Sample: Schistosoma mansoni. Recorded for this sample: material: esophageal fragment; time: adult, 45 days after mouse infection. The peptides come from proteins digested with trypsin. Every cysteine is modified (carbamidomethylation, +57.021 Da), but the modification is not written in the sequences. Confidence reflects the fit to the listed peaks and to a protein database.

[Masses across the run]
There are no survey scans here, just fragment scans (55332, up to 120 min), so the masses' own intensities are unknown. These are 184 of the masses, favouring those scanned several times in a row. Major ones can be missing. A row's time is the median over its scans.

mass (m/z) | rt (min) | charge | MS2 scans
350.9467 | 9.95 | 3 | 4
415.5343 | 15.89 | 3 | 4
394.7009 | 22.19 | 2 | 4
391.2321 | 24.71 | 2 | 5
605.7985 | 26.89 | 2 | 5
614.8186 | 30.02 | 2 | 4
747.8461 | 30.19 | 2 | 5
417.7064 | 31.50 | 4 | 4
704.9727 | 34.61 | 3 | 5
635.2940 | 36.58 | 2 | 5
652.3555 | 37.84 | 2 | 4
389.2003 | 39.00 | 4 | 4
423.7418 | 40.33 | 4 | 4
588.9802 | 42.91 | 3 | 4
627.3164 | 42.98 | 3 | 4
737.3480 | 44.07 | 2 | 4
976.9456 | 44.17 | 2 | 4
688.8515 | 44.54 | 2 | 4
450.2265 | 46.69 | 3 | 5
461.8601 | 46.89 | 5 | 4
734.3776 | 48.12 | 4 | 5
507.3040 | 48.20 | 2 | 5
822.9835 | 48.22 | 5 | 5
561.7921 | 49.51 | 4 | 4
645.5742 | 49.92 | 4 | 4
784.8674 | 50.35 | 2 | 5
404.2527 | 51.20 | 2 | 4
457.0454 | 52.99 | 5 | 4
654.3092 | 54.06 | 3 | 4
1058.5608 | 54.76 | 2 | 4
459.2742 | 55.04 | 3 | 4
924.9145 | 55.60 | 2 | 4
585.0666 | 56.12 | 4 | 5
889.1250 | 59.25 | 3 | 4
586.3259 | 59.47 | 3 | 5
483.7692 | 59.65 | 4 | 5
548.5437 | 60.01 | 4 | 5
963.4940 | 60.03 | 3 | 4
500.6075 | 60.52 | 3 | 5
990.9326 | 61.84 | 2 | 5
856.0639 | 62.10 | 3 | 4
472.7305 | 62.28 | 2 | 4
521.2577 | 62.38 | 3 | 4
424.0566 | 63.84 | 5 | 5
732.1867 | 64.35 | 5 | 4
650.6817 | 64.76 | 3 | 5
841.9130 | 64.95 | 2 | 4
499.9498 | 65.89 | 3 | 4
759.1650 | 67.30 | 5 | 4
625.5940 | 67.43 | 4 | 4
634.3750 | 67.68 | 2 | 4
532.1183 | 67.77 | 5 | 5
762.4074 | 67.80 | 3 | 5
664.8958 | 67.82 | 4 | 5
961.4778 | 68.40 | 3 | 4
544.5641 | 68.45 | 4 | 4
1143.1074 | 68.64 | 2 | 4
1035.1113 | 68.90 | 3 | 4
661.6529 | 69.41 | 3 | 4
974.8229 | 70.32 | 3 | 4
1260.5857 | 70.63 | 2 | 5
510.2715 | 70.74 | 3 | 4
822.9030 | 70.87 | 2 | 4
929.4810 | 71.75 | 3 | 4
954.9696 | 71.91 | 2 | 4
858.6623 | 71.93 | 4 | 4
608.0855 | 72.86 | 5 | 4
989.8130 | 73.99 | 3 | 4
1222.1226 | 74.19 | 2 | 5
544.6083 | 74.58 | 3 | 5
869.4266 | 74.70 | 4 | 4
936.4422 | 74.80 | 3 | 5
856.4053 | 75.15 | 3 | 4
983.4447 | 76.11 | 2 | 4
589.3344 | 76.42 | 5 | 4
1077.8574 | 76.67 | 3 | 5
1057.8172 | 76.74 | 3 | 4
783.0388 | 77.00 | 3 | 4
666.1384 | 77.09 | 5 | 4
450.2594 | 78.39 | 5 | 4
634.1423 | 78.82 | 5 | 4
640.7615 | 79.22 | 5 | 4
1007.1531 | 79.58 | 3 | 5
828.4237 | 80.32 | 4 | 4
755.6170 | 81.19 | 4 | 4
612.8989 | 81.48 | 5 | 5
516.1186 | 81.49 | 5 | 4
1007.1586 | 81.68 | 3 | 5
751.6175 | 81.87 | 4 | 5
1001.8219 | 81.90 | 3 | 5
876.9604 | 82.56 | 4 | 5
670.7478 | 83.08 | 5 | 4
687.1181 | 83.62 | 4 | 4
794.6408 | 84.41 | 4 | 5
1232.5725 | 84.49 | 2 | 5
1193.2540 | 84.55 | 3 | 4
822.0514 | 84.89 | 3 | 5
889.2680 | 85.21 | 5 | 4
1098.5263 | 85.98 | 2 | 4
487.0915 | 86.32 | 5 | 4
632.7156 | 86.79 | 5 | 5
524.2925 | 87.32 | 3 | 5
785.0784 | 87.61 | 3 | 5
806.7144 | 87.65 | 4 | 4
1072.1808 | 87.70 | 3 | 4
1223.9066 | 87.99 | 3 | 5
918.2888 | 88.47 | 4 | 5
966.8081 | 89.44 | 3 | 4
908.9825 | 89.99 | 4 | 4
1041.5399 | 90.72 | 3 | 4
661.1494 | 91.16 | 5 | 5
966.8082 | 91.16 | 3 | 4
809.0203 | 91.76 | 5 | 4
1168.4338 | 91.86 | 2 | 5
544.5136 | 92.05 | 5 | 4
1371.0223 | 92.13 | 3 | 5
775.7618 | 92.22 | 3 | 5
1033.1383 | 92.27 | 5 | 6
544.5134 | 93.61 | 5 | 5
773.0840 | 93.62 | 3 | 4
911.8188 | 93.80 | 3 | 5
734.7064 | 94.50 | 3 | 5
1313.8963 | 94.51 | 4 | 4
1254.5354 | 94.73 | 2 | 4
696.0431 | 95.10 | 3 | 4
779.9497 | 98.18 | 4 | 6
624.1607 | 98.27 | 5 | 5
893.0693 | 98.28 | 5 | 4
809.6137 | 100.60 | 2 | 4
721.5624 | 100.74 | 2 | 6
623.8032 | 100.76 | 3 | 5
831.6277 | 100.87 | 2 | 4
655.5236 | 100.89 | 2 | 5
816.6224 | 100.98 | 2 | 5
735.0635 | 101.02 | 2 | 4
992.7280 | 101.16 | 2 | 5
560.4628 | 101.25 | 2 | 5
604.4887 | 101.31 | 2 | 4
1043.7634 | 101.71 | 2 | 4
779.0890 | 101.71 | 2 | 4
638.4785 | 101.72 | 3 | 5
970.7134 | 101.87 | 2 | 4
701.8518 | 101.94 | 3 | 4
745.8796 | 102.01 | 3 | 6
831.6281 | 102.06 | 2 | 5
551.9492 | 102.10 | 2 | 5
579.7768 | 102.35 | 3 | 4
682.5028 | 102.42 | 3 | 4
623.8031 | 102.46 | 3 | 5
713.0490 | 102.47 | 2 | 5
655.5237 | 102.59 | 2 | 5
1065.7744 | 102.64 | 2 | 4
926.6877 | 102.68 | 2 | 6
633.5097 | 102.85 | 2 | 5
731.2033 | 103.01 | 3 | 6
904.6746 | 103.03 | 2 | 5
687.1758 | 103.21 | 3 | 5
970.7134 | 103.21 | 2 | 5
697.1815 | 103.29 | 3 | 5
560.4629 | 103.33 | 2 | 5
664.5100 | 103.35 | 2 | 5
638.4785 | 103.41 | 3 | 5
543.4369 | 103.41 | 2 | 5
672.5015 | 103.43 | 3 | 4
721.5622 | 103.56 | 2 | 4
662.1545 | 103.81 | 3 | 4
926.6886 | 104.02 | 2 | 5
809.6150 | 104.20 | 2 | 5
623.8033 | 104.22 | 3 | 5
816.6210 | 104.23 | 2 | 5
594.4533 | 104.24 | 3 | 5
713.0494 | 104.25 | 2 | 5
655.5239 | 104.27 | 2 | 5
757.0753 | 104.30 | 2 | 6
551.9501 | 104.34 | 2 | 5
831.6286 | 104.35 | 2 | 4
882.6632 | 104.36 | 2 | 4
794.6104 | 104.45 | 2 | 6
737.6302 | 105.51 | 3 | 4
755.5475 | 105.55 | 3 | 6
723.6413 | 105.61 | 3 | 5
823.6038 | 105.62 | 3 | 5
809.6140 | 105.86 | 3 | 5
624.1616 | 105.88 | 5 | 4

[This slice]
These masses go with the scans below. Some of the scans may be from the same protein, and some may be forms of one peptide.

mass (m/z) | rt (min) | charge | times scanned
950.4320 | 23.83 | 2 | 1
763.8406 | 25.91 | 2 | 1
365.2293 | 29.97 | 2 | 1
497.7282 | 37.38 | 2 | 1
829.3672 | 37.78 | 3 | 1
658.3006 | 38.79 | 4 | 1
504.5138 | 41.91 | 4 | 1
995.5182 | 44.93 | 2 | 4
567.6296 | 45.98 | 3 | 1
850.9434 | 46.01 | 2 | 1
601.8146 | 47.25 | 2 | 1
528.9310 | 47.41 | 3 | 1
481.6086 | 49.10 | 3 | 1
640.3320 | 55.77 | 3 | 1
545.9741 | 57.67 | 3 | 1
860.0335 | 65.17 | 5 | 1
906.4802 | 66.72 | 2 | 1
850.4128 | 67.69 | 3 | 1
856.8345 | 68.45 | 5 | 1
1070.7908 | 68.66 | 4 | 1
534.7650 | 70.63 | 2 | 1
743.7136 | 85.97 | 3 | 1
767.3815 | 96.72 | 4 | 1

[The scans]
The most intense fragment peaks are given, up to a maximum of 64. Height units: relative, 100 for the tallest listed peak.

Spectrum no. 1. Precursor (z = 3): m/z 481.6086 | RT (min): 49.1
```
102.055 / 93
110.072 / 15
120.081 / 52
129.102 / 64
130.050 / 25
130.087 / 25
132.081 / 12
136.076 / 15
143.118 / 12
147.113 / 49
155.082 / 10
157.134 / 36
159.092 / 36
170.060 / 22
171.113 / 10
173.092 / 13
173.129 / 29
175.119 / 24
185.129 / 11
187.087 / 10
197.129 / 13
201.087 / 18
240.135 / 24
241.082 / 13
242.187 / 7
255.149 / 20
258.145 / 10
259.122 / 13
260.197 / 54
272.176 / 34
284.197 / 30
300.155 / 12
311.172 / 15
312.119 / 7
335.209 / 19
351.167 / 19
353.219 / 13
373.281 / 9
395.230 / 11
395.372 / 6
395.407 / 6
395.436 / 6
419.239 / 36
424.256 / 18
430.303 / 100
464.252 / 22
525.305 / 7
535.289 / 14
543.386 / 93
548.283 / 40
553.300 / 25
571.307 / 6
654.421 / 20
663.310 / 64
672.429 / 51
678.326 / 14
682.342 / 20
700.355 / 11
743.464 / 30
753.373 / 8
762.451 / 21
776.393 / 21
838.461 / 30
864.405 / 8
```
Identified fragments:
- 102.055: a(1)
- 129.102: y(1)-H2O
- 130.087: y(1)-NH3
- 143.118: int. LG-CO
- 147.113: y(1)
- 157.134: int. LA-CO
- 171.113: int. LG
- 173.092: int. AE-CO
- 185.129: int. LA
- 201.087: int. AE
- 240.135: b(2)-H2O
- 242.187: y(2)-H2O
- 258.145: b(2)
- 260.197: y(2)
- 284.197: int. LGL
- 300.155: int. ELG
- 353.219: b(3)-H2O
- 373.281: y(3)
- 424.256: b(4)-H2O
- 430.303: y(4)
- 543.386: y(5)
- 553.300: b(5)-H2O
- 571.307: b(5)
- 654.421: y(6)-H2O
- 672.429: y(6)
- 682.342: b(6)-H2O
- 700.355: b(6)
- 743.464: y(7)
- 753.373: b(7)-H2O
Putative IDs: {"EKLAEEAELGLLK": "99%"}
Further peaks fit a co-eluting peptide: WIDEPFR (2+), giving y(1) 175.119, y(3) 419.239, y(4) 548.283, y(5) 663.310, y(6) 776.393

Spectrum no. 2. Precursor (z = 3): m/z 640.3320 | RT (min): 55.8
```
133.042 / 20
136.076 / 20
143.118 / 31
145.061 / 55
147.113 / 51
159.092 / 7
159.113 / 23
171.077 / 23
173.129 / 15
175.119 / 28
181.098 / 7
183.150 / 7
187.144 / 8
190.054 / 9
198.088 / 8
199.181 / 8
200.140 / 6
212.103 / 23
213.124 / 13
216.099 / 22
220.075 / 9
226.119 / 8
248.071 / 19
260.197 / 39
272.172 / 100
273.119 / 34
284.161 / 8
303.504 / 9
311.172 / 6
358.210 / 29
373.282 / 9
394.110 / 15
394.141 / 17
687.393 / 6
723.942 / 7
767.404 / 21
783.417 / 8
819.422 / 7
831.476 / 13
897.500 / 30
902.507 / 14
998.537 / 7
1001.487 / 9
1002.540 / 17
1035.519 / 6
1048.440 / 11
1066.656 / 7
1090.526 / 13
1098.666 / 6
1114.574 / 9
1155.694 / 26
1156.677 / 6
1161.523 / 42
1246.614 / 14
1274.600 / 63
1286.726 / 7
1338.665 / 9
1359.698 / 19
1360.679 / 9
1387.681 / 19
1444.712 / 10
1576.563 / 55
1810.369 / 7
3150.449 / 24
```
Identified fragments:
- 133.042: immonium C(cam)
- 145.061: b(2)
- 147.113: y(1)
- 187.144: y(3)++
- 198.088: b(3)-H2O
- 216.099: b(3)
- 260.197: y(2)
- 273.119: b(4)
- 373.282: y(3)
- 687.393: y(12)++
- 767.404: y(13)++
- 1098.666: y(9)
- 1155.694: y(10)
- 1286.726: y(11)
Putative IDs: {"SGAGICSMGVMRPELIIK": "90%"}

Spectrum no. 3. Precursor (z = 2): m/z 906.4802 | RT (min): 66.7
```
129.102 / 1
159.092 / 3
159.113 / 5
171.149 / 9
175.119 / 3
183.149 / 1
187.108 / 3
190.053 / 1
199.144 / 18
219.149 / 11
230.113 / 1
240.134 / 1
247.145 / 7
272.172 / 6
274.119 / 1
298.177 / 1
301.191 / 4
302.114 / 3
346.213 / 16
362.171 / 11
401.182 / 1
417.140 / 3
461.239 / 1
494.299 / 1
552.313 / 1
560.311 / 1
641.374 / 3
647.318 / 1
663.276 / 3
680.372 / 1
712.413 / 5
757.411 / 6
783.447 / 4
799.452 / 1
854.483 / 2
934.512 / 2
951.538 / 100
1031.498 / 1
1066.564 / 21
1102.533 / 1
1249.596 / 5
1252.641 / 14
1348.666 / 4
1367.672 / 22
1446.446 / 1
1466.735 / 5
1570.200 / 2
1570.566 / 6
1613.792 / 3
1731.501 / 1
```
Identified fragments:
- 159.092: immonium W
- 171.149: a(2)
- 175.119: y(1)
- 199.144: b(2)
- 219.149: int. VF-CO
- 240.134: int. PAA
- 247.145: int. VF
- 272.172: y(2)
- 274.119: int. DW-CO
- 302.114: int. DW
- 346.213: b(3)
- 362.171: int. FVD
- 401.182: int. VDW
- 417.140: int. DWD
- 461.239: int. VFVD
- 552.313: int. PAAAQL
- 560.311: b(5)
- 641.374: y(5)
- 712.413: y(6)
- 783.447: y(7)
- 854.483: y(8)
- 934.512: y(9)-NH3
- 951.538: y(9)
- 1066.564: y(10)
- 1252.641: y(11)
- 1367.672: y(12)
- 1466.735: y(13)
Putative IDs: {"VVFVDWDPAAAQLQPR": "99%"}

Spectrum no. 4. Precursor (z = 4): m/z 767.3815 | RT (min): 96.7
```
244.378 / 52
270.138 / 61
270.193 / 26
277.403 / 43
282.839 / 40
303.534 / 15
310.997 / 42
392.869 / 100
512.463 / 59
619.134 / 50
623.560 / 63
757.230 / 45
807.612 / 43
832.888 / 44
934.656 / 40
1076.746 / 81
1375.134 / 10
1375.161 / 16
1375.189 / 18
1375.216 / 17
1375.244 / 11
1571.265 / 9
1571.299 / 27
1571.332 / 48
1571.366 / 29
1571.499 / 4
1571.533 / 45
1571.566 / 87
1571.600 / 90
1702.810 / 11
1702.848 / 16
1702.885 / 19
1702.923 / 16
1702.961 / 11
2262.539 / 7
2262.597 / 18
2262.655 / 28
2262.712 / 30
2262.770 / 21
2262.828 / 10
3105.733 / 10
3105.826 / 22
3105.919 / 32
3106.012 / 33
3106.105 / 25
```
Identified fragments: no assignments
Putative IDs: unknown

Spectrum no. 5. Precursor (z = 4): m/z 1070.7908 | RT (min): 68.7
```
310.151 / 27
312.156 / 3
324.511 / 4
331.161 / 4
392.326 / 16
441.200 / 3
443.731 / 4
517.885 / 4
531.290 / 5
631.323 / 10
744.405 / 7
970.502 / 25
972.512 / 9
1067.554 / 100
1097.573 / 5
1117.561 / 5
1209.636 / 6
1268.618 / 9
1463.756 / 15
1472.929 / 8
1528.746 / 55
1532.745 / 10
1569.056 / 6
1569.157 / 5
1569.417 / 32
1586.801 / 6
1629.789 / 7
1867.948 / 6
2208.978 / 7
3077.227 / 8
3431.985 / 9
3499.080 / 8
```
Identified fragments:
- 310.151: b(3)
- 631.323: y(5)
- 744.405: y(6)
- 970.502: y(8)
- 1067.554: y(9)
- 1268.618: y(11)
- 1528.746: y(13)
- 1629.789: y(14)
Putative IDs: {"AHTPATLGLCLRDPATEKFETLDITPYSNPPELPEVMR": "60%", "other": "40%"}

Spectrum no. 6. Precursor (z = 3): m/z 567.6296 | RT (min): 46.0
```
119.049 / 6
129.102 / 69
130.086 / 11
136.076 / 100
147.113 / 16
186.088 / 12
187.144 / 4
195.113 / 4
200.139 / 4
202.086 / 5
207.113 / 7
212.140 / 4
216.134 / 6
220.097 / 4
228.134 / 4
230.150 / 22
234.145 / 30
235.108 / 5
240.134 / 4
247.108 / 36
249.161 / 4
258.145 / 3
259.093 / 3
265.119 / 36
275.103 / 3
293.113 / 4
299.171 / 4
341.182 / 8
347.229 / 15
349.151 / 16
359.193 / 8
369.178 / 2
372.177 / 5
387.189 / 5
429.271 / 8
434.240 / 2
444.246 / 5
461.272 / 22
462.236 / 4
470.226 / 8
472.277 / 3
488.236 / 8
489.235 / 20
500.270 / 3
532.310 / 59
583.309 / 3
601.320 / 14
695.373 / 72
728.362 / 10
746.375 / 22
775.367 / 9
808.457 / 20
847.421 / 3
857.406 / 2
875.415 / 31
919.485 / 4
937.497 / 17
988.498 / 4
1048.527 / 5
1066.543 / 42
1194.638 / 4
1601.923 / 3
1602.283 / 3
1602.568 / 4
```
Identified fragments:
- 129.102: y(1)-H2O
- 130.086: y(1)-NH3
- 136.076: immonium Y
- 147.113: y(1)
- 186.088: int. AN
- 200.139: int. NL-CO
- 207.113: int. YA-CO
- 212.140: int. TK-H2O
- 216.134: y(2)-H2O
- 228.134: int. NL
- 230.150: int. TK
- 234.145: y(2)
- 235.108: int. YA
- 258.145: y(5)-NH3++
- 259.093: int. EE
- 265.119: a(2)
- 275.103: b(2)-H2O
- 293.113: b(2)
- 299.171: int. ANL
- 341.182: int. TKE-H2O
- 347.229: y(3)
- 349.151: int. YAN
- 359.193: int. TKE
- 369.178: int. KEE-H2O
- 372.177: int. EEL
- 387.189: int. KEE
- 444.246: y(4)-NH3
- 461.272: y(4)
- 462.236: int. LYAN
- 472.277: int. ITKE
- 488.236: int. TKEE
- 489.235: b(4)-H2O
- 500.270: int. KEEL
- 532.310: y(5)
- 695.373: y(6)
- 746.375: b(6)-H2O
- 808.457: y(7)
- 875.415: b(7)-H2O
- 919.485: y(8)-H2O
- 937.497: y(8)
- 988.498: b(8)-H2O
- 1048.527: y(9)-H2O
- 1066.543: y(9)
- 1194.638: y(10)
Putative IDs: {"EYITKEELYANLSK": "99%"}

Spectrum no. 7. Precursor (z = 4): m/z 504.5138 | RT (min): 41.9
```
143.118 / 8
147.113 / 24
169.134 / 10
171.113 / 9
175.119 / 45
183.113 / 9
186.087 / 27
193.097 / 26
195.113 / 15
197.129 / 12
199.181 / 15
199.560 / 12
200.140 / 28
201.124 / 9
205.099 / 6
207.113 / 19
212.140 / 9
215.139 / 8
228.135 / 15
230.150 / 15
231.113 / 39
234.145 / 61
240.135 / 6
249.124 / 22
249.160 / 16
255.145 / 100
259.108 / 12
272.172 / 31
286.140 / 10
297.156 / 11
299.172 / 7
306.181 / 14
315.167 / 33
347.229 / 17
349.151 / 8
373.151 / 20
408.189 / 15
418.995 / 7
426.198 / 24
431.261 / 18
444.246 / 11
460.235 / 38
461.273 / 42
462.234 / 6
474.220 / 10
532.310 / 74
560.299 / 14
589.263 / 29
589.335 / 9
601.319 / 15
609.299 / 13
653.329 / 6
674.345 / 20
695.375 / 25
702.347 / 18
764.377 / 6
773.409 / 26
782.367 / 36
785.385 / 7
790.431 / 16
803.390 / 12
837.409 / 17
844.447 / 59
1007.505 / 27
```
Relative to scan 6, this peptide measures about 314.16 Da heavier. Recurring here: scan 6's y(1), y(2), y(3), y(4), y(5) and y(6).
Identified fragments:
- 147.113: y(1)
- 234.145: y(2)
- 297.156: b(3)-H2O
- 299.172: int. ANL
- 315.167: b(3)
- 347.229: y(3)
- 349.151: int. YAN
- 426.198: b(4)-H2O
- 444.246: y(4)-NH3
- 461.273: y(4)
- 462.234: int. LYAN
- 532.310: y(5)
- 589.263: b(5)-H2O
- 695.375: y(6)
- 702.347: b(6)-H2O
- 803.390: b(7)-H2O
Putative IDs: {"EGKEYITKEELYANLSK": "90%"}

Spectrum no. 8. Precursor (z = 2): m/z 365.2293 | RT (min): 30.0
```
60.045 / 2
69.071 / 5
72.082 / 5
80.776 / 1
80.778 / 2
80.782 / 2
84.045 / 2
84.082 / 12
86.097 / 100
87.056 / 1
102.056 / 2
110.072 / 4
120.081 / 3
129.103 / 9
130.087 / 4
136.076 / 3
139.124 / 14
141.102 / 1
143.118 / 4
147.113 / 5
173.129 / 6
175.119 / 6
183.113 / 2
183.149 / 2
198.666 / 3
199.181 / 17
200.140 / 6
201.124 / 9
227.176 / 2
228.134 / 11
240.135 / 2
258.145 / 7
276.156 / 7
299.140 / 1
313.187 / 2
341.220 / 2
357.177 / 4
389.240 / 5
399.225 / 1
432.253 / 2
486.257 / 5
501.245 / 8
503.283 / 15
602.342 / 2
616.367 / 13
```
Identified fragments:
- 84.045: immonium E-H2O
- 84.082: immonium K-NH3
- 86.097: immonium L/I
- 102.056: immonium E
- 129.103: y(1)-H2O
- 130.087: y(1)-NH3
- 143.118: a(2)
- 147.113: y(1)
- 199.181: int. II-CO
- 200.140: a(3)
- 227.176: int. II
- 228.134: b(3)
- 258.145: y(2)-H2O
- 276.156: y(2)
- 341.220: b(4)
- 389.240: y(3)
- 616.367: y(6)
Putative IDs: {"LGGIIEK": "80%", "other": "20%"}

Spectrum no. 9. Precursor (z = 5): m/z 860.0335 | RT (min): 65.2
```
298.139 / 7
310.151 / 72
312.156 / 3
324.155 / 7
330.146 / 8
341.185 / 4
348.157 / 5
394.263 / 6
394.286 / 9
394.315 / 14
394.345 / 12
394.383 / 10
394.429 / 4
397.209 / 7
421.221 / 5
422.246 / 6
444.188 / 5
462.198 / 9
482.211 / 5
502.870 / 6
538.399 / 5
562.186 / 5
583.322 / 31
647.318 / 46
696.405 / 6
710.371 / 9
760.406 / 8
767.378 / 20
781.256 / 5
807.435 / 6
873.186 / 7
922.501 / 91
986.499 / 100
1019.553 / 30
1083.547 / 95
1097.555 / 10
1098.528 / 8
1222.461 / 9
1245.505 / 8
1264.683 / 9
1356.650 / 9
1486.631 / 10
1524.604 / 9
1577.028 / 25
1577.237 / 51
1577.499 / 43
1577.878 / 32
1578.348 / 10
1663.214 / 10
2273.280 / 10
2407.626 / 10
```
Identified fragments:
- 310.151: b(3)
- 324.155: int. PPE
- 330.146: int. PYS-H2O
- 348.157: int. PYS
- 421.221: y(3)
- 462.198: int. PYSN
- 583.322: y(5)-CH4SO
- 647.318: y(5)
- 696.405: y(6)-CH4SO
- 760.406: y(6)
- 922.501: y(8)-CH4SO
- 986.499: y(8)
- 1019.553: y(9)-CH4SO
- 1083.547: y(9)
Putative IDs: {"AHTPATLGLCLRDPATEKFETLDITPYSNPPELPEVM[Oxidation]R": "60%", "other": "40%"}

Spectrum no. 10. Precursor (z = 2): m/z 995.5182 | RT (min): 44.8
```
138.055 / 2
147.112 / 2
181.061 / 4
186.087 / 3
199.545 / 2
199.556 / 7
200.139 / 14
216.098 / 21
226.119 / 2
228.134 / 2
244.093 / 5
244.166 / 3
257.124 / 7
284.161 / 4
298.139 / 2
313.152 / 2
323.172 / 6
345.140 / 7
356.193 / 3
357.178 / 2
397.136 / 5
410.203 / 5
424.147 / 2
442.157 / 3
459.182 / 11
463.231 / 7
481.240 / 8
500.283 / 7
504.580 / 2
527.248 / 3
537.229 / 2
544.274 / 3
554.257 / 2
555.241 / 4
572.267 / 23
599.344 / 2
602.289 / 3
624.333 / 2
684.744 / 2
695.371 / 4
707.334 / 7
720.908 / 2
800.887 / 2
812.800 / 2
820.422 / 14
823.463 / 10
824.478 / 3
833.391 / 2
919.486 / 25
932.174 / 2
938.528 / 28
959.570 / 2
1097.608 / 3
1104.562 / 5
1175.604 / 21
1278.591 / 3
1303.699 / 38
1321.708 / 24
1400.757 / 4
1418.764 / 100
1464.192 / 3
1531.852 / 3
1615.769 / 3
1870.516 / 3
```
Identified fragments:
- 186.087: int. GQ
- 200.139: int. AK
- 216.098: b(2)
- 226.119: int. PQ
- 228.134: int. NL
- 244.093: int. EN
- 244.166: y(2)
- 257.124: int. GQA
- 298.139: int. APE
- 313.152: int. PQS
- 323.172: int. PPQ
- 345.140: b(3)
- 356.193: int. VGQA
- 357.178: int. ENL
- 410.203: int. PPQS
- 442.157: b(4)-NH3
- 459.182: b(4)
- 481.240: int. PPQSA
- 500.283: y(5)
- 544.274: a(5)
- 554.257: b(5)-H2O
- 555.241: b(5)-NH3
- 572.267: b(5)
- 599.344: y(6)
- 624.333: int. PELVGQ
- 938.528: y(9)
- 1278.591: b(12)
- 1303.699: y(13)-H2O
- 1321.708: y(13)
- 1400.757: y(14)-H2O
- 1418.764: y(14)
- 1531.852: y(15)
Putative IDs: {"SQENLPPQSAPELVGQAKP": "99%"}

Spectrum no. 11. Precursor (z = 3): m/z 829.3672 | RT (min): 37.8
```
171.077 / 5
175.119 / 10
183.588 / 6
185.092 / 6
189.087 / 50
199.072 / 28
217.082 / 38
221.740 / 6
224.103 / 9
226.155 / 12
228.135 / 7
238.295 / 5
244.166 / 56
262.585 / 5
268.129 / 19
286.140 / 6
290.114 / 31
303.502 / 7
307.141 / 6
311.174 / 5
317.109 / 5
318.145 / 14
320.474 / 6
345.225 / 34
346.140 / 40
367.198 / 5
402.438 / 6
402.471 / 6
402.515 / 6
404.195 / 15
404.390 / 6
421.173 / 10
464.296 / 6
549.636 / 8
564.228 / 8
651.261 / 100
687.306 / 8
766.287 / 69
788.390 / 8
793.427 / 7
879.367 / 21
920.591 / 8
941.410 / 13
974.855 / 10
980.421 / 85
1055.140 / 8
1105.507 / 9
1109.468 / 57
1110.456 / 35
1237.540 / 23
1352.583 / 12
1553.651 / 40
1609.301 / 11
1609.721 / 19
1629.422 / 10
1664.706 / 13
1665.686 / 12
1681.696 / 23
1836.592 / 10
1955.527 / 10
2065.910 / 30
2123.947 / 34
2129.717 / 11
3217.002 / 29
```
Identified fragments:
- 185.092: int. PS
- 189.087: a(2)
- 199.072: b(2)-H2O
- 217.082: b(2)
- 226.155: y(2)-H2O
- 228.135: int. VQ
- 244.166: y(2)
- 268.129: int. PST-H2O
- 286.140: int. PST
- 317.109: int. SND
- 346.140: b(3)-H2O
- 404.195: y(3)
- 421.173: b(4)
- 564.228: y(4)
- 651.261: y(5)
- 766.287: y(6)
- 879.367: y(7)
- 941.410: y(16)++
- 980.421: y(8)
- 1109.468: y(9)
- 1237.540: y(10)
- 1352.583: y(11)
- 1553.651: y(13)
- 1664.706: y(14)-NH3
- 1681.696: y(14)
- 2065.910: y(18)
Putative IDs: {"DTFGPSTVQSNDKETIDSCCPK": "99%"}

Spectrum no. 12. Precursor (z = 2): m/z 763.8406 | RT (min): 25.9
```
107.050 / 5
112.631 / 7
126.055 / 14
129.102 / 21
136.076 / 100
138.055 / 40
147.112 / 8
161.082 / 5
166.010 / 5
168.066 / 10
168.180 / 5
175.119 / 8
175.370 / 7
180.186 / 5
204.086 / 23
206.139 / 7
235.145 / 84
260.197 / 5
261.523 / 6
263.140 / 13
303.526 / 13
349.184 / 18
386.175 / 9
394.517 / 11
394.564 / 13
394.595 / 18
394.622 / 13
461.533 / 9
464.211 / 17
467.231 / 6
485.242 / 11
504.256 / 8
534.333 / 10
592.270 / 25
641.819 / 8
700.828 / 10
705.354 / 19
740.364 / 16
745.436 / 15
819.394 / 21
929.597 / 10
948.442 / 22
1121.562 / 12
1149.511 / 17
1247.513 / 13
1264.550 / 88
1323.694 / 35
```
Identified fragments:
- 136.076: immonium Y
- 175.119: y(1)
- 235.145: a(2)
- 263.140: b(2)
- 349.184: y(3)
- 464.211: y(4)
- 592.270: y(5)
- 705.354: y(6)
- 819.394: y(7)
- 948.442: y(8)
- 1149.511: y(10)
- 1247.513: b(11)-H2O
- 1264.550: y(11)
Putative IDs: {"YVDSNENLQDSSR": "99%"}

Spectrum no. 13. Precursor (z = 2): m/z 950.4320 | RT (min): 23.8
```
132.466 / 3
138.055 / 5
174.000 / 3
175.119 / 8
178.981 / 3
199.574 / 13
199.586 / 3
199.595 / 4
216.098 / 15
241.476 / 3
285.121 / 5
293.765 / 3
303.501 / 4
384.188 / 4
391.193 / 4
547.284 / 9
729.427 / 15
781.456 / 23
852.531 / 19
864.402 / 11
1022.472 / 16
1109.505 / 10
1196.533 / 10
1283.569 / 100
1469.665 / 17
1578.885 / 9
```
Identified fragments:
- 175.119: y(1)
- 216.098: b(2)
- 391.193: y(3)
- 547.284: y(5)
- 864.402: y(8)
- 1022.472: y(10)
- 1109.505: y(11)
- 1196.533: y(12)
- 1283.569: y(13)
- 1469.665: y(15)
Putative IDs: {"TNTNSVSSSSASTEGVSER": "99%"}

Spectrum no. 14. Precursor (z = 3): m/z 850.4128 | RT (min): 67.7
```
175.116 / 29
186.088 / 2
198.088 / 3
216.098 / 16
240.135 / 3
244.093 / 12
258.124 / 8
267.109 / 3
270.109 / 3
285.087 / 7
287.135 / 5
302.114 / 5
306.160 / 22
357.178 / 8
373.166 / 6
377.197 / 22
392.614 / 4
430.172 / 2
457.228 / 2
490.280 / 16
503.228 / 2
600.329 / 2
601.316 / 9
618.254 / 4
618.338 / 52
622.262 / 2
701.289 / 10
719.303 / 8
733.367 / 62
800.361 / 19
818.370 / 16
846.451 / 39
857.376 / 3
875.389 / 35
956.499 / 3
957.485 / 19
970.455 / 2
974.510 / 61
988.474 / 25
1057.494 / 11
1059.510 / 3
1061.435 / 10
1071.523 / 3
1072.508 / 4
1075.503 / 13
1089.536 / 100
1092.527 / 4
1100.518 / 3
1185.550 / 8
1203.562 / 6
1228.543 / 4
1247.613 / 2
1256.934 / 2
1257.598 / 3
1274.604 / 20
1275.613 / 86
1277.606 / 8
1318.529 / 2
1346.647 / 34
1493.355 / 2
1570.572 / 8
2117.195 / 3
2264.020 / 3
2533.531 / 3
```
Identified fragments:
- 175.116: y(1)
- 198.088: int. SQ-H2O
- 216.098: int. SQ
- 244.093: int. DQ
- 258.124: int. AW
- 267.109: int. EH
- 287.135: int. SQA
- 302.114: int. WD
- 306.160: y(2)
- 357.178: int. DQL
- 377.197: y(3)
- 430.172: int. WDQ
- 490.280: y(4)
- 601.316: y(5)-NH3
- 618.254: b(5)
- 618.338: y(5)
- 701.289: b(6)-H2O
- 719.303: b(6)
- 733.367: y(6)
- 800.361: b(7)-H2O
- 818.370: b(7)
- 846.451: y(7)
- 857.376: b(8)-H2O
- 875.389: b(8)
- 956.499: y(8)-H2O
- 957.485: y(8)-NH3
- 970.455: b(9)-H2O
- 974.510: y(8)
- 988.474: b(9)
- 1057.494: b(10)-H2O
- 1071.523: y(9)-H2O
- 1072.508: y(9)-NH3
- 1075.503: b(10)
- 1089.536: y(9)
- 1185.550: b(11)-H2O
- 1203.562: b(11)
- 1274.604: b(12)
- 1275.613: y(10)
- 1346.647: y(11)
Putative IDs: {"YTEHSTVGLSQAWDQLDQLAMR": "99%"}

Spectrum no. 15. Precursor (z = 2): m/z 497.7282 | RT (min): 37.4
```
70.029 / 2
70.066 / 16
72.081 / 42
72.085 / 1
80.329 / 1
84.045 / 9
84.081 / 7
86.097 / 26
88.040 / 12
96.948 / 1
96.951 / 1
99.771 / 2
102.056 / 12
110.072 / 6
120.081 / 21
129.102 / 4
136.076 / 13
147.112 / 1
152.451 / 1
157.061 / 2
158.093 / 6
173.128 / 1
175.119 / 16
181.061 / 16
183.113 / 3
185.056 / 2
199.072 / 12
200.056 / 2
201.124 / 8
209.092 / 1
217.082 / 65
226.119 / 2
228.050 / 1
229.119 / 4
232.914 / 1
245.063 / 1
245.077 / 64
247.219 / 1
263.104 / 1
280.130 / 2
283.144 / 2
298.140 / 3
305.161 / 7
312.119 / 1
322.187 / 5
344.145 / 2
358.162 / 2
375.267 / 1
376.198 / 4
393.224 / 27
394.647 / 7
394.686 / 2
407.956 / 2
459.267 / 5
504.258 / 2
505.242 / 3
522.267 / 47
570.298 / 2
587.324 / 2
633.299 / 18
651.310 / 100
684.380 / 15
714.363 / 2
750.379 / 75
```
Identified fragments:
- 72.081: immonium V
- 84.045: immonium E-H2O
- 88.040: a(1)
- 102.056: immonium E
- 120.081: immonium F
- 158.093: y(1)-NH3
- 175.119: y(1)
- 201.124: int. EV-CO
- 217.082: a(2)
- 229.119: int. EV
- 245.077: b(2)
- 305.161: y(2)-NH3
- 322.187: y(2)
- 344.145: b(3)
- 358.162: int. EVE
- 376.198: y(3)-NH3
- 393.224: y(3)
- 504.258: y(4)-H2O
- 505.242: y(4)-NH3
- 522.267: y(4)
- 633.299: y(5)-H2O
- 651.310: y(5)
- 750.379: y(6)
Putative IDs: {"DEVEEAFR": "99%"}

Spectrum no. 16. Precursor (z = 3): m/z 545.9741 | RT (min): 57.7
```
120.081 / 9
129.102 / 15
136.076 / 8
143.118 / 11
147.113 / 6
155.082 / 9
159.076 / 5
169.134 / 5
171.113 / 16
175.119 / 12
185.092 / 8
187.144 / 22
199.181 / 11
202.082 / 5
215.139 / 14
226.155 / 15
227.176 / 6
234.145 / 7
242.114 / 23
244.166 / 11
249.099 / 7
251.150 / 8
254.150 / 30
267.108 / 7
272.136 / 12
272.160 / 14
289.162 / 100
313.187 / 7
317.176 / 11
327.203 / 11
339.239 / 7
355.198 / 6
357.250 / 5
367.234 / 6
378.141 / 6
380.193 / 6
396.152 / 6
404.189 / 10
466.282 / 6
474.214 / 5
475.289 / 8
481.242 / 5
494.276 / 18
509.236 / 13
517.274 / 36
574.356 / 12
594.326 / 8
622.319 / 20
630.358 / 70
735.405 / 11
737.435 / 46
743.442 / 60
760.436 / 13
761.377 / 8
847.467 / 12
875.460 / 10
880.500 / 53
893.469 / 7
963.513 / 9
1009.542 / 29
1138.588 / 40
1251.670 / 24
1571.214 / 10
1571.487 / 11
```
Identified fragments:
- 143.118: a(2)
- 159.076: int. GT
- 171.113: b(2)
- 175.119: y(1)
- 187.144: int. TL-CO
- 199.181: int. LL-CO
- 215.139: int. TL
- 227.176: int. LL
- 244.166: a(3)
- 249.099: int. EH-H2O
- 251.150: int. HL
- 254.150: b(3)-H2O
- 267.108: int. EH
- 272.136: y(2)-NH3
- 272.160: b(3)
- 289.162: y(2)
- 367.234: b(4)-H2O
- 378.141: int. EEH-H2O
- 380.193: int. EHL
- 396.152: int. EEH
- 404.189: y(3)
- 509.236: int. LEEH
- 517.274: y(4)
- 630.358: y(5)
- 743.442: y(6)
- 875.460: b(8)-H2O
- 880.500: y(7)
- 893.469: b(8)
- 1009.542: y(8)
- 1138.588: y(9)
- 1251.670: y(10)
Putative IDs: {"LGTLLEEHLILDNR": "99%"}
Further peaks fit a co-eluting peptide: SPGLPPWIPK (2+), giving y(1) 147.113, b(2) 185.092, b(3) 242.114, b(4) 355.198, y(3) 357.250, y(6) 737.435

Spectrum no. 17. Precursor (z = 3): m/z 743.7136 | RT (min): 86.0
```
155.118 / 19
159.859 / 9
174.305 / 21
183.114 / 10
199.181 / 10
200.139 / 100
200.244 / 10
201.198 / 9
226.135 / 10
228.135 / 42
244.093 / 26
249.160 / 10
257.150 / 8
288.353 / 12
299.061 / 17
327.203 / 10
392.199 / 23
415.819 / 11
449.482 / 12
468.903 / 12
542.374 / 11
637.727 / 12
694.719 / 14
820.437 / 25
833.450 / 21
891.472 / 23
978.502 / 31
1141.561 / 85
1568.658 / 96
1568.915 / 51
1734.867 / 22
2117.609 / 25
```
Identified fragments:
- 200.139: a(2)
- 228.135: b(2)
- 327.203: b(3)
- 820.437: y(7)
- 891.472: y(8)
- 978.502: y(9)
- 1141.561: y(10)
Putative IDs: {"NLVDQLYELYSAMSVAEKR": "90%"}

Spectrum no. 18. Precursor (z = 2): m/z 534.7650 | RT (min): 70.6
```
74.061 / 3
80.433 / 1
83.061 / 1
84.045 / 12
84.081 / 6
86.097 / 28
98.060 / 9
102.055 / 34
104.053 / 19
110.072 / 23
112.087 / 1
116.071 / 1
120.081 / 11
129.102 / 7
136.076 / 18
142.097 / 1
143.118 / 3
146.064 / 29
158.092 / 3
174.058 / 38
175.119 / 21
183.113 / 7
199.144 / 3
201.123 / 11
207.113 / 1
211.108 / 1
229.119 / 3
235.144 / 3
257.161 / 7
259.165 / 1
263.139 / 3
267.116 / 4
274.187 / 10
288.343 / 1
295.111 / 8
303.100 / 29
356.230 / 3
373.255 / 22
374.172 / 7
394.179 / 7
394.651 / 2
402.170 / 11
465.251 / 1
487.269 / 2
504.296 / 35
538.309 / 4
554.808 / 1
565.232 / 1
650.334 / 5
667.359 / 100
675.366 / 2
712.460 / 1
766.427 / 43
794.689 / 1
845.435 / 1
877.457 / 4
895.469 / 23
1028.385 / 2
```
Identified fragments:
- 84.045: immonium E-H2O
- 102.055: immonium E
- 104.053: immonium M
- 112.087: immonium R-NH3
- 136.076: immonium Y
- 146.064: a(1)
- 158.092: y(1)-NH3
- 174.058: b(1)
- 175.119: y(1)
- 199.144: int. VV
- 201.123: int. EV-CO
- 211.108: int. EV-H2O
- 229.119: int. EV
- 235.144: int. VY-CO
- 257.161: y(2)-NH3
- 263.139: int. VY
- 267.116: int. YM-CO
- 274.187: y(2)
- 295.111: int. YM
- 303.100: b(2)
- 356.230: y(3)-NH3
- 373.255: y(3)
- 374.172: a(3)
- 394.179: int. VYM
- 402.170: b(3)
- 487.269: y(4)-NH3
- 504.296: y(4)
- 565.232: b(4)
- 650.334: y(5)-NH3
- 667.359: y(5)
- 766.427: y(6)
- 877.457: y(7)-H2O
- 895.469: y(7)
Putative IDs: {"[Acetyl]-MEVYMVVR": "99%"}

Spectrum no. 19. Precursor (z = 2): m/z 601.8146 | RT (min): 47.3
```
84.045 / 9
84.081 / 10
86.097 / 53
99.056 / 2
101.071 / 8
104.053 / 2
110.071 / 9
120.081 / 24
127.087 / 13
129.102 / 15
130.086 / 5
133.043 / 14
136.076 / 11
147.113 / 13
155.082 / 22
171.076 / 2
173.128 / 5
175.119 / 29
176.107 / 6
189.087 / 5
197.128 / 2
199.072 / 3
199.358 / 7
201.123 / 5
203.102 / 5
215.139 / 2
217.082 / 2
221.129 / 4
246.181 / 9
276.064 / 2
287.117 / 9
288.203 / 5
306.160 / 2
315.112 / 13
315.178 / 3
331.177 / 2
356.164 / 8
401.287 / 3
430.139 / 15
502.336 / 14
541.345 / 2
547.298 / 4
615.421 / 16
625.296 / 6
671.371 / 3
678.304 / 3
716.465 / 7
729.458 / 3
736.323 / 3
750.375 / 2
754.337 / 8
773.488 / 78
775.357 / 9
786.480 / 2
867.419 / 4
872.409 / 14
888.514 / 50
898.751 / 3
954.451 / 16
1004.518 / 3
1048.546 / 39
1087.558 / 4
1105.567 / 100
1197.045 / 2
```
Identified fragments: no assignments
Putative IDs: no confident match

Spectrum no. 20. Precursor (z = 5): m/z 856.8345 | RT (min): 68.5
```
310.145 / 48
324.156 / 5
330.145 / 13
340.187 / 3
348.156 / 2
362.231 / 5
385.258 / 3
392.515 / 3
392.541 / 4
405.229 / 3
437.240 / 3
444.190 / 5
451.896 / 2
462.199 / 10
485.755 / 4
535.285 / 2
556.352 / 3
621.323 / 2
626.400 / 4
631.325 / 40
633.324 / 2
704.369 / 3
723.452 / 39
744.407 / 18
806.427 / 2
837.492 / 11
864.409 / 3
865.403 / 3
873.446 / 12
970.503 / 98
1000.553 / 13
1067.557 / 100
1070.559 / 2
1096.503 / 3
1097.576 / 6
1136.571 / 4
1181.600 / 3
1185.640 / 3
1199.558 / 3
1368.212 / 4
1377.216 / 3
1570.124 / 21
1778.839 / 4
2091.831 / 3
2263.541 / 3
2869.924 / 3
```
Identified fragments:
- 324.156: int. PPE
- 330.145: int. PYS-H2O
- 340.187: int. PEL
- 348.156: int. PYS
- 405.229: y(3)
- 437.240: int. PPEL
- 462.199: int. PYSN
- 485.755: y(8)++
- 631.325: y(5)
- 744.407: y(6)
- 873.446: y(7)
- 970.503: y(8)
- 1067.557: y(9)
- 1136.571: b(31)+++
- 1181.600: y(10)
Putative IDs: {"AHTPATLGLCLRDPATEKFETLDITPYSNPPELPEVMR": "60%", "other": "40%"}

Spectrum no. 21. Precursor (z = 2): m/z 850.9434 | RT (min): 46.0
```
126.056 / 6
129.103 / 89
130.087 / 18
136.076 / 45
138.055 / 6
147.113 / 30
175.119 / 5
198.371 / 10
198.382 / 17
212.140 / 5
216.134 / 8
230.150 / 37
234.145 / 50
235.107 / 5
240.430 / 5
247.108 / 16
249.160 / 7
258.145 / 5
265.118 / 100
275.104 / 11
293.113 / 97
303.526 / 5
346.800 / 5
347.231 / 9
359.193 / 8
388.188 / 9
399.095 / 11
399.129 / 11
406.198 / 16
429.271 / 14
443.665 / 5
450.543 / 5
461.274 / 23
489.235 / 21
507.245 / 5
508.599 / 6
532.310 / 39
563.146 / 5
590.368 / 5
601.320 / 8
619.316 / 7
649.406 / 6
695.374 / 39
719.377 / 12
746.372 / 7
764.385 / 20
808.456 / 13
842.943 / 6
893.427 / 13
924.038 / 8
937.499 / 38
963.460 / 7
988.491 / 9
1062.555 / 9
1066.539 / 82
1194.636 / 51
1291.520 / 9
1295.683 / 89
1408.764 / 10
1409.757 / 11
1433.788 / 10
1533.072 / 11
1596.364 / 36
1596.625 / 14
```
The same neutral mass as scan 6, at another charge and at about the same time. Shared peaks include that scan's y(3), y(4), y(5), y(6), y(7), y(8), y(9) and y(10).
Identified fragments:
- 129.103: y(1)-H2O
- 130.087: y(1)-NH3
- 136.076: immonium Y
- 147.113: y(1)
- 212.140: int. TK-H2O
- 216.134: y(2)-H2O
- 230.150: int. TK
- 234.145: y(2)
- 235.107: int. YA
- 258.145: int. KE
- 265.118: a(2)
- 275.104: b(2)-H2O
- 293.113: b(2)
- 347.231: y(3)
- 359.193: int. TKE
- 388.188: b(3)-H2O
- 406.198: b(3)
- 461.274: y(4)
- 489.235: b(4)-H2O
- 507.245: b(4)
- 532.310: y(5)
- 695.374: y(6)
- 746.372: b(6)-H2O
- 764.385: b(6)
- 808.456: y(7)
- 893.427: b(7)
- 937.499: y(8)
- 988.491: b(8)-H2O
- 1066.539: y(9)
- 1194.636: y(10)
- 1295.683: y(11)
- 1408.764: y(12)
- 1409.757: y(12) iso1
Putative IDs: {"EYITKEELYANLSK": "99%"}

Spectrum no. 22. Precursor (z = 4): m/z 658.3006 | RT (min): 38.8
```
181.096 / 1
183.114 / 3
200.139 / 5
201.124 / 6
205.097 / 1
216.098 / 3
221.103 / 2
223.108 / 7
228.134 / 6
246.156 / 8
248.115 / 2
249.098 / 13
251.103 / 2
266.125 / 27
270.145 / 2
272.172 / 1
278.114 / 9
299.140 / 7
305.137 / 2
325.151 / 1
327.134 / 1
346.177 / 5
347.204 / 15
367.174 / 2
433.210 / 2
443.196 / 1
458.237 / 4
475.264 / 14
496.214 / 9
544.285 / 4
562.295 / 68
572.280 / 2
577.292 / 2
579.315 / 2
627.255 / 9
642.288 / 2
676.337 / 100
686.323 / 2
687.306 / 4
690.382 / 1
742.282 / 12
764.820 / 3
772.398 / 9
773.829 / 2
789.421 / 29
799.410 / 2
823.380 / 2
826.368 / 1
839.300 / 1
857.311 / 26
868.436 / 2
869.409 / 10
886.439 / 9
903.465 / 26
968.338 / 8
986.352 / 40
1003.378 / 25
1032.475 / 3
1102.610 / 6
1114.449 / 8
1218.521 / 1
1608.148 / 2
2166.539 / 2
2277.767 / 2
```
Identified fragments:
- 183.114: int. SL-H2O
- 200.139: int. NL-CO
- 201.124: int. SL
- 216.098: int. SQ
- 223.108: int. SY-CO
- 228.134: int. NL
- 246.156: y(2)
- 248.115: b(2)-H2O
- 249.098: b(2)-NH3
- 251.103: int. SY
- 266.125: b(2)
- 278.114: int. YN
- 299.140: int. YY-CO
- 327.134: int. YY
- 347.204: y(3)
- 367.174: b(3)
- 458.237: y(4)-NH3
- 475.264: y(4)
- 496.214: b(4)
- 544.285: y(5)-H2O
- 562.295: y(5)
- 627.255: b(5)
- 676.337: y(6)
- 742.282: b(6)
- 772.398: y(7)-NH3
- 773.829: b(13)-H2O++
- 789.421: y(7)
- 839.300: b(7)-H2O
- 857.311: b(7)
- 886.439: y(8)-NH3
- 903.465: y(8)
- 968.338: b(8)-H2O
- 986.352: b(8)
- 1114.449: b(9)
Putative IDs: {"HQTEMDDEKSLSYYNLNSQTAR": "99%"}

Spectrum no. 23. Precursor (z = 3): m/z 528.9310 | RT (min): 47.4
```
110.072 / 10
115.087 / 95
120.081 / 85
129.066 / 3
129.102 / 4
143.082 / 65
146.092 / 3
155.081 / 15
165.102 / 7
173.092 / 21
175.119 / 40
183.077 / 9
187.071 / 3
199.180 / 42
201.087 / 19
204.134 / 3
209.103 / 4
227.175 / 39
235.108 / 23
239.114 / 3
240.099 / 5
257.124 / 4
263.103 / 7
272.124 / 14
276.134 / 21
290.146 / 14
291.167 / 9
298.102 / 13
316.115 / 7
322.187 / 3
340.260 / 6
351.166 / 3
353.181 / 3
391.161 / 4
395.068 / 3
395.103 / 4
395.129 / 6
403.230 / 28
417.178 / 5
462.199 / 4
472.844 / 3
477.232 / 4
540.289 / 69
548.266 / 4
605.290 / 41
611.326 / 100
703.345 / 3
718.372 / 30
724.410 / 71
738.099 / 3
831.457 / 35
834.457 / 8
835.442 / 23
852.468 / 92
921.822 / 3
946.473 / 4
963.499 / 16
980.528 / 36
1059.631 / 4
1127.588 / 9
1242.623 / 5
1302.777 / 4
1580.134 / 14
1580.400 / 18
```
Identified fragments:
- 110.072: immonium H
- 115.087: a(2)
- 120.081: immonium F
- 143.082: b(2)
- 173.092: int. AE-CO
- 175.119: y(1)
- 183.077: int. AE-H2O
- 187.071: int. AD
- 201.087: int. AE
- 209.103: int. AH
- 235.108: int. DF-CO
- 257.124: int. QQ
- 263.103: int. DF
- 272.124: b(3)
- 276.134: int. FQ
- 290.146: y(2)
- 298.102: int. EAD-H2O
- 316.115: int. EAD
- 322.187: int. LAH
- 391.161: int. DFQ
- 403.230: y(3)
- 462.199: int. ADFQ
- 540.289: y(4)
- 611.326: y(5)
- 724.410: y(6)
- 834.457: y(7)-H2O
- 835.442: y(7)-NH3
- 852.468: y(7)
- 963.499: y(8)-NH3
- 980.528: y(8)
- 1127.588: y(9)
- 1242.623: y(10)
Putative IDs: {"AAEADFQQLAHLDR": "99%"}

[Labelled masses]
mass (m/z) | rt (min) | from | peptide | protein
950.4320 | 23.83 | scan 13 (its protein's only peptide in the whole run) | TNTNSVSSSSASTEGVSER | Gelsolin-like domain-containing protein (A0A5K4F397) (rests on one peptide)
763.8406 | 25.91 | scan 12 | YVDSNENLQDSSR | Putative 4.1 G protein (A0A3Q0KKT7)
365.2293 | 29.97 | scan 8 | LGGIIEK (uncertain) | Putative 4.1 G protein (A0A3Q0KKT7), if the peptide is right
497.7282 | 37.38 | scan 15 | DEVEEAFR | Spectrin alpha chain (A0A5K4F8H0)
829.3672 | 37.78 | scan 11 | DTFGPSTVQSNDKETIDSCCPK | Eukaryotic translation initiation factor 3 subunit J (A0A3Q0KCF8)
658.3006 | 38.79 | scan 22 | HQTEMDDEKSLSYYNLNSQTAR | Putative elongin B (A0A5K4EHA3)
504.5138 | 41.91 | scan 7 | EGKEYITKEELYANLSK | Spectrin alpha chain (A0A5K4F8H0)
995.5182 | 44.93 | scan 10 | SQENLPPQSAPELVGQAKP | Putative elongin B (A0A5K4EHA3)
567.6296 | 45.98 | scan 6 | EYITKEELYANLSK | Spectrin alpha chain (A0A5K4F8H0)
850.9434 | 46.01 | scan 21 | EYITKEELYANLSK | Spectrin alpha chain (A0A5K4F8H0)
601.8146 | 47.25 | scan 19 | unassigned | -
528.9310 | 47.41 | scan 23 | AAEADFQQLAHLDR | Spectrin alpha chain (A0A5K4F8H0)
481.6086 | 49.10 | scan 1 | EKLAEEAELGLLK | Eukaryotic translation initiation factor 3 subunit J (A0A3Q0KCF8)
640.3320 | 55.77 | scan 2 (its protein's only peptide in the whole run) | SGAGICSMGVMRPELIIK | V-type proton ATPase proteolipid subunit (G4LXI9) (rests on one peptide)
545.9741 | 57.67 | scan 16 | LGTLLEEHLILDNR | Spectrin alpha chain (A0A5K4F8H0)
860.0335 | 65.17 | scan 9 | AHTPATLGLCLRDPATEKFETLDITPYSNPPELPEVM[Oxidation]R (uncertain) | Putative elongin B (A0A5K4EHA3), if the peptide is right
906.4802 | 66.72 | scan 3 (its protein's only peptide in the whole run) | VVFVDWDPAAAQLQPR | Mitochondrial import inner membrane translocase subunit TIM50 (G4VQ87) (rests on one peptide)
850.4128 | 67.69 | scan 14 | YTEHSTVGLSQAWDQLDQLAMR | Spectrin alpha chain (A0A5K4F8H0)
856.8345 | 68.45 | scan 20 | AHTPATLGLCLRDPATEKFETLDITPYSNPPELPEVMR (uncertain) | Putative elongin B (A0A5K4EHA3), if the peptide is right
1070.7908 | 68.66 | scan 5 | AHTPATLGLCLRDPATEKFETLDITPYSNPPELPEVMR (uncertain) | Putative elongin B (A0A5K4EHA3), if the peptide is right
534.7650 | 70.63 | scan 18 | [Acetyl]-MEVYMVVR | Putative elongin B (A0A5K4EHA3)
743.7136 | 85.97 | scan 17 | NLVDQLYELYSAMSVAEKR | Putative dynactin subunit 3 (Dynactin light chain p24) (A0A3Q0KML8)
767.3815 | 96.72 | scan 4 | unassigned | -

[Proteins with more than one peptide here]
- Scans 1 and 11: 2 peptides of Eukaryotic translation initiation factor 3 subunit J (A0A3Q0KCF8). These scans cover residues 91-125 of its 225 residues.
- Scans 6, 7, 14, 15, 16, 21 and 23: 6 peptides of Spectrin alpha chain (A0A5K4F8H0). These scans cover residues 2089-2102, 2209-2244, 2348-2355 and 2360-2376 of its 2413 residues.
- Scans 10, 18 and 22: 3 peptides of Putative elongin B (A0A5K4EHA3). These scans cover residues 1-8, 47-68 and 107-125 of its 125 residues. Scans 5, 9 and 20 may belong here too.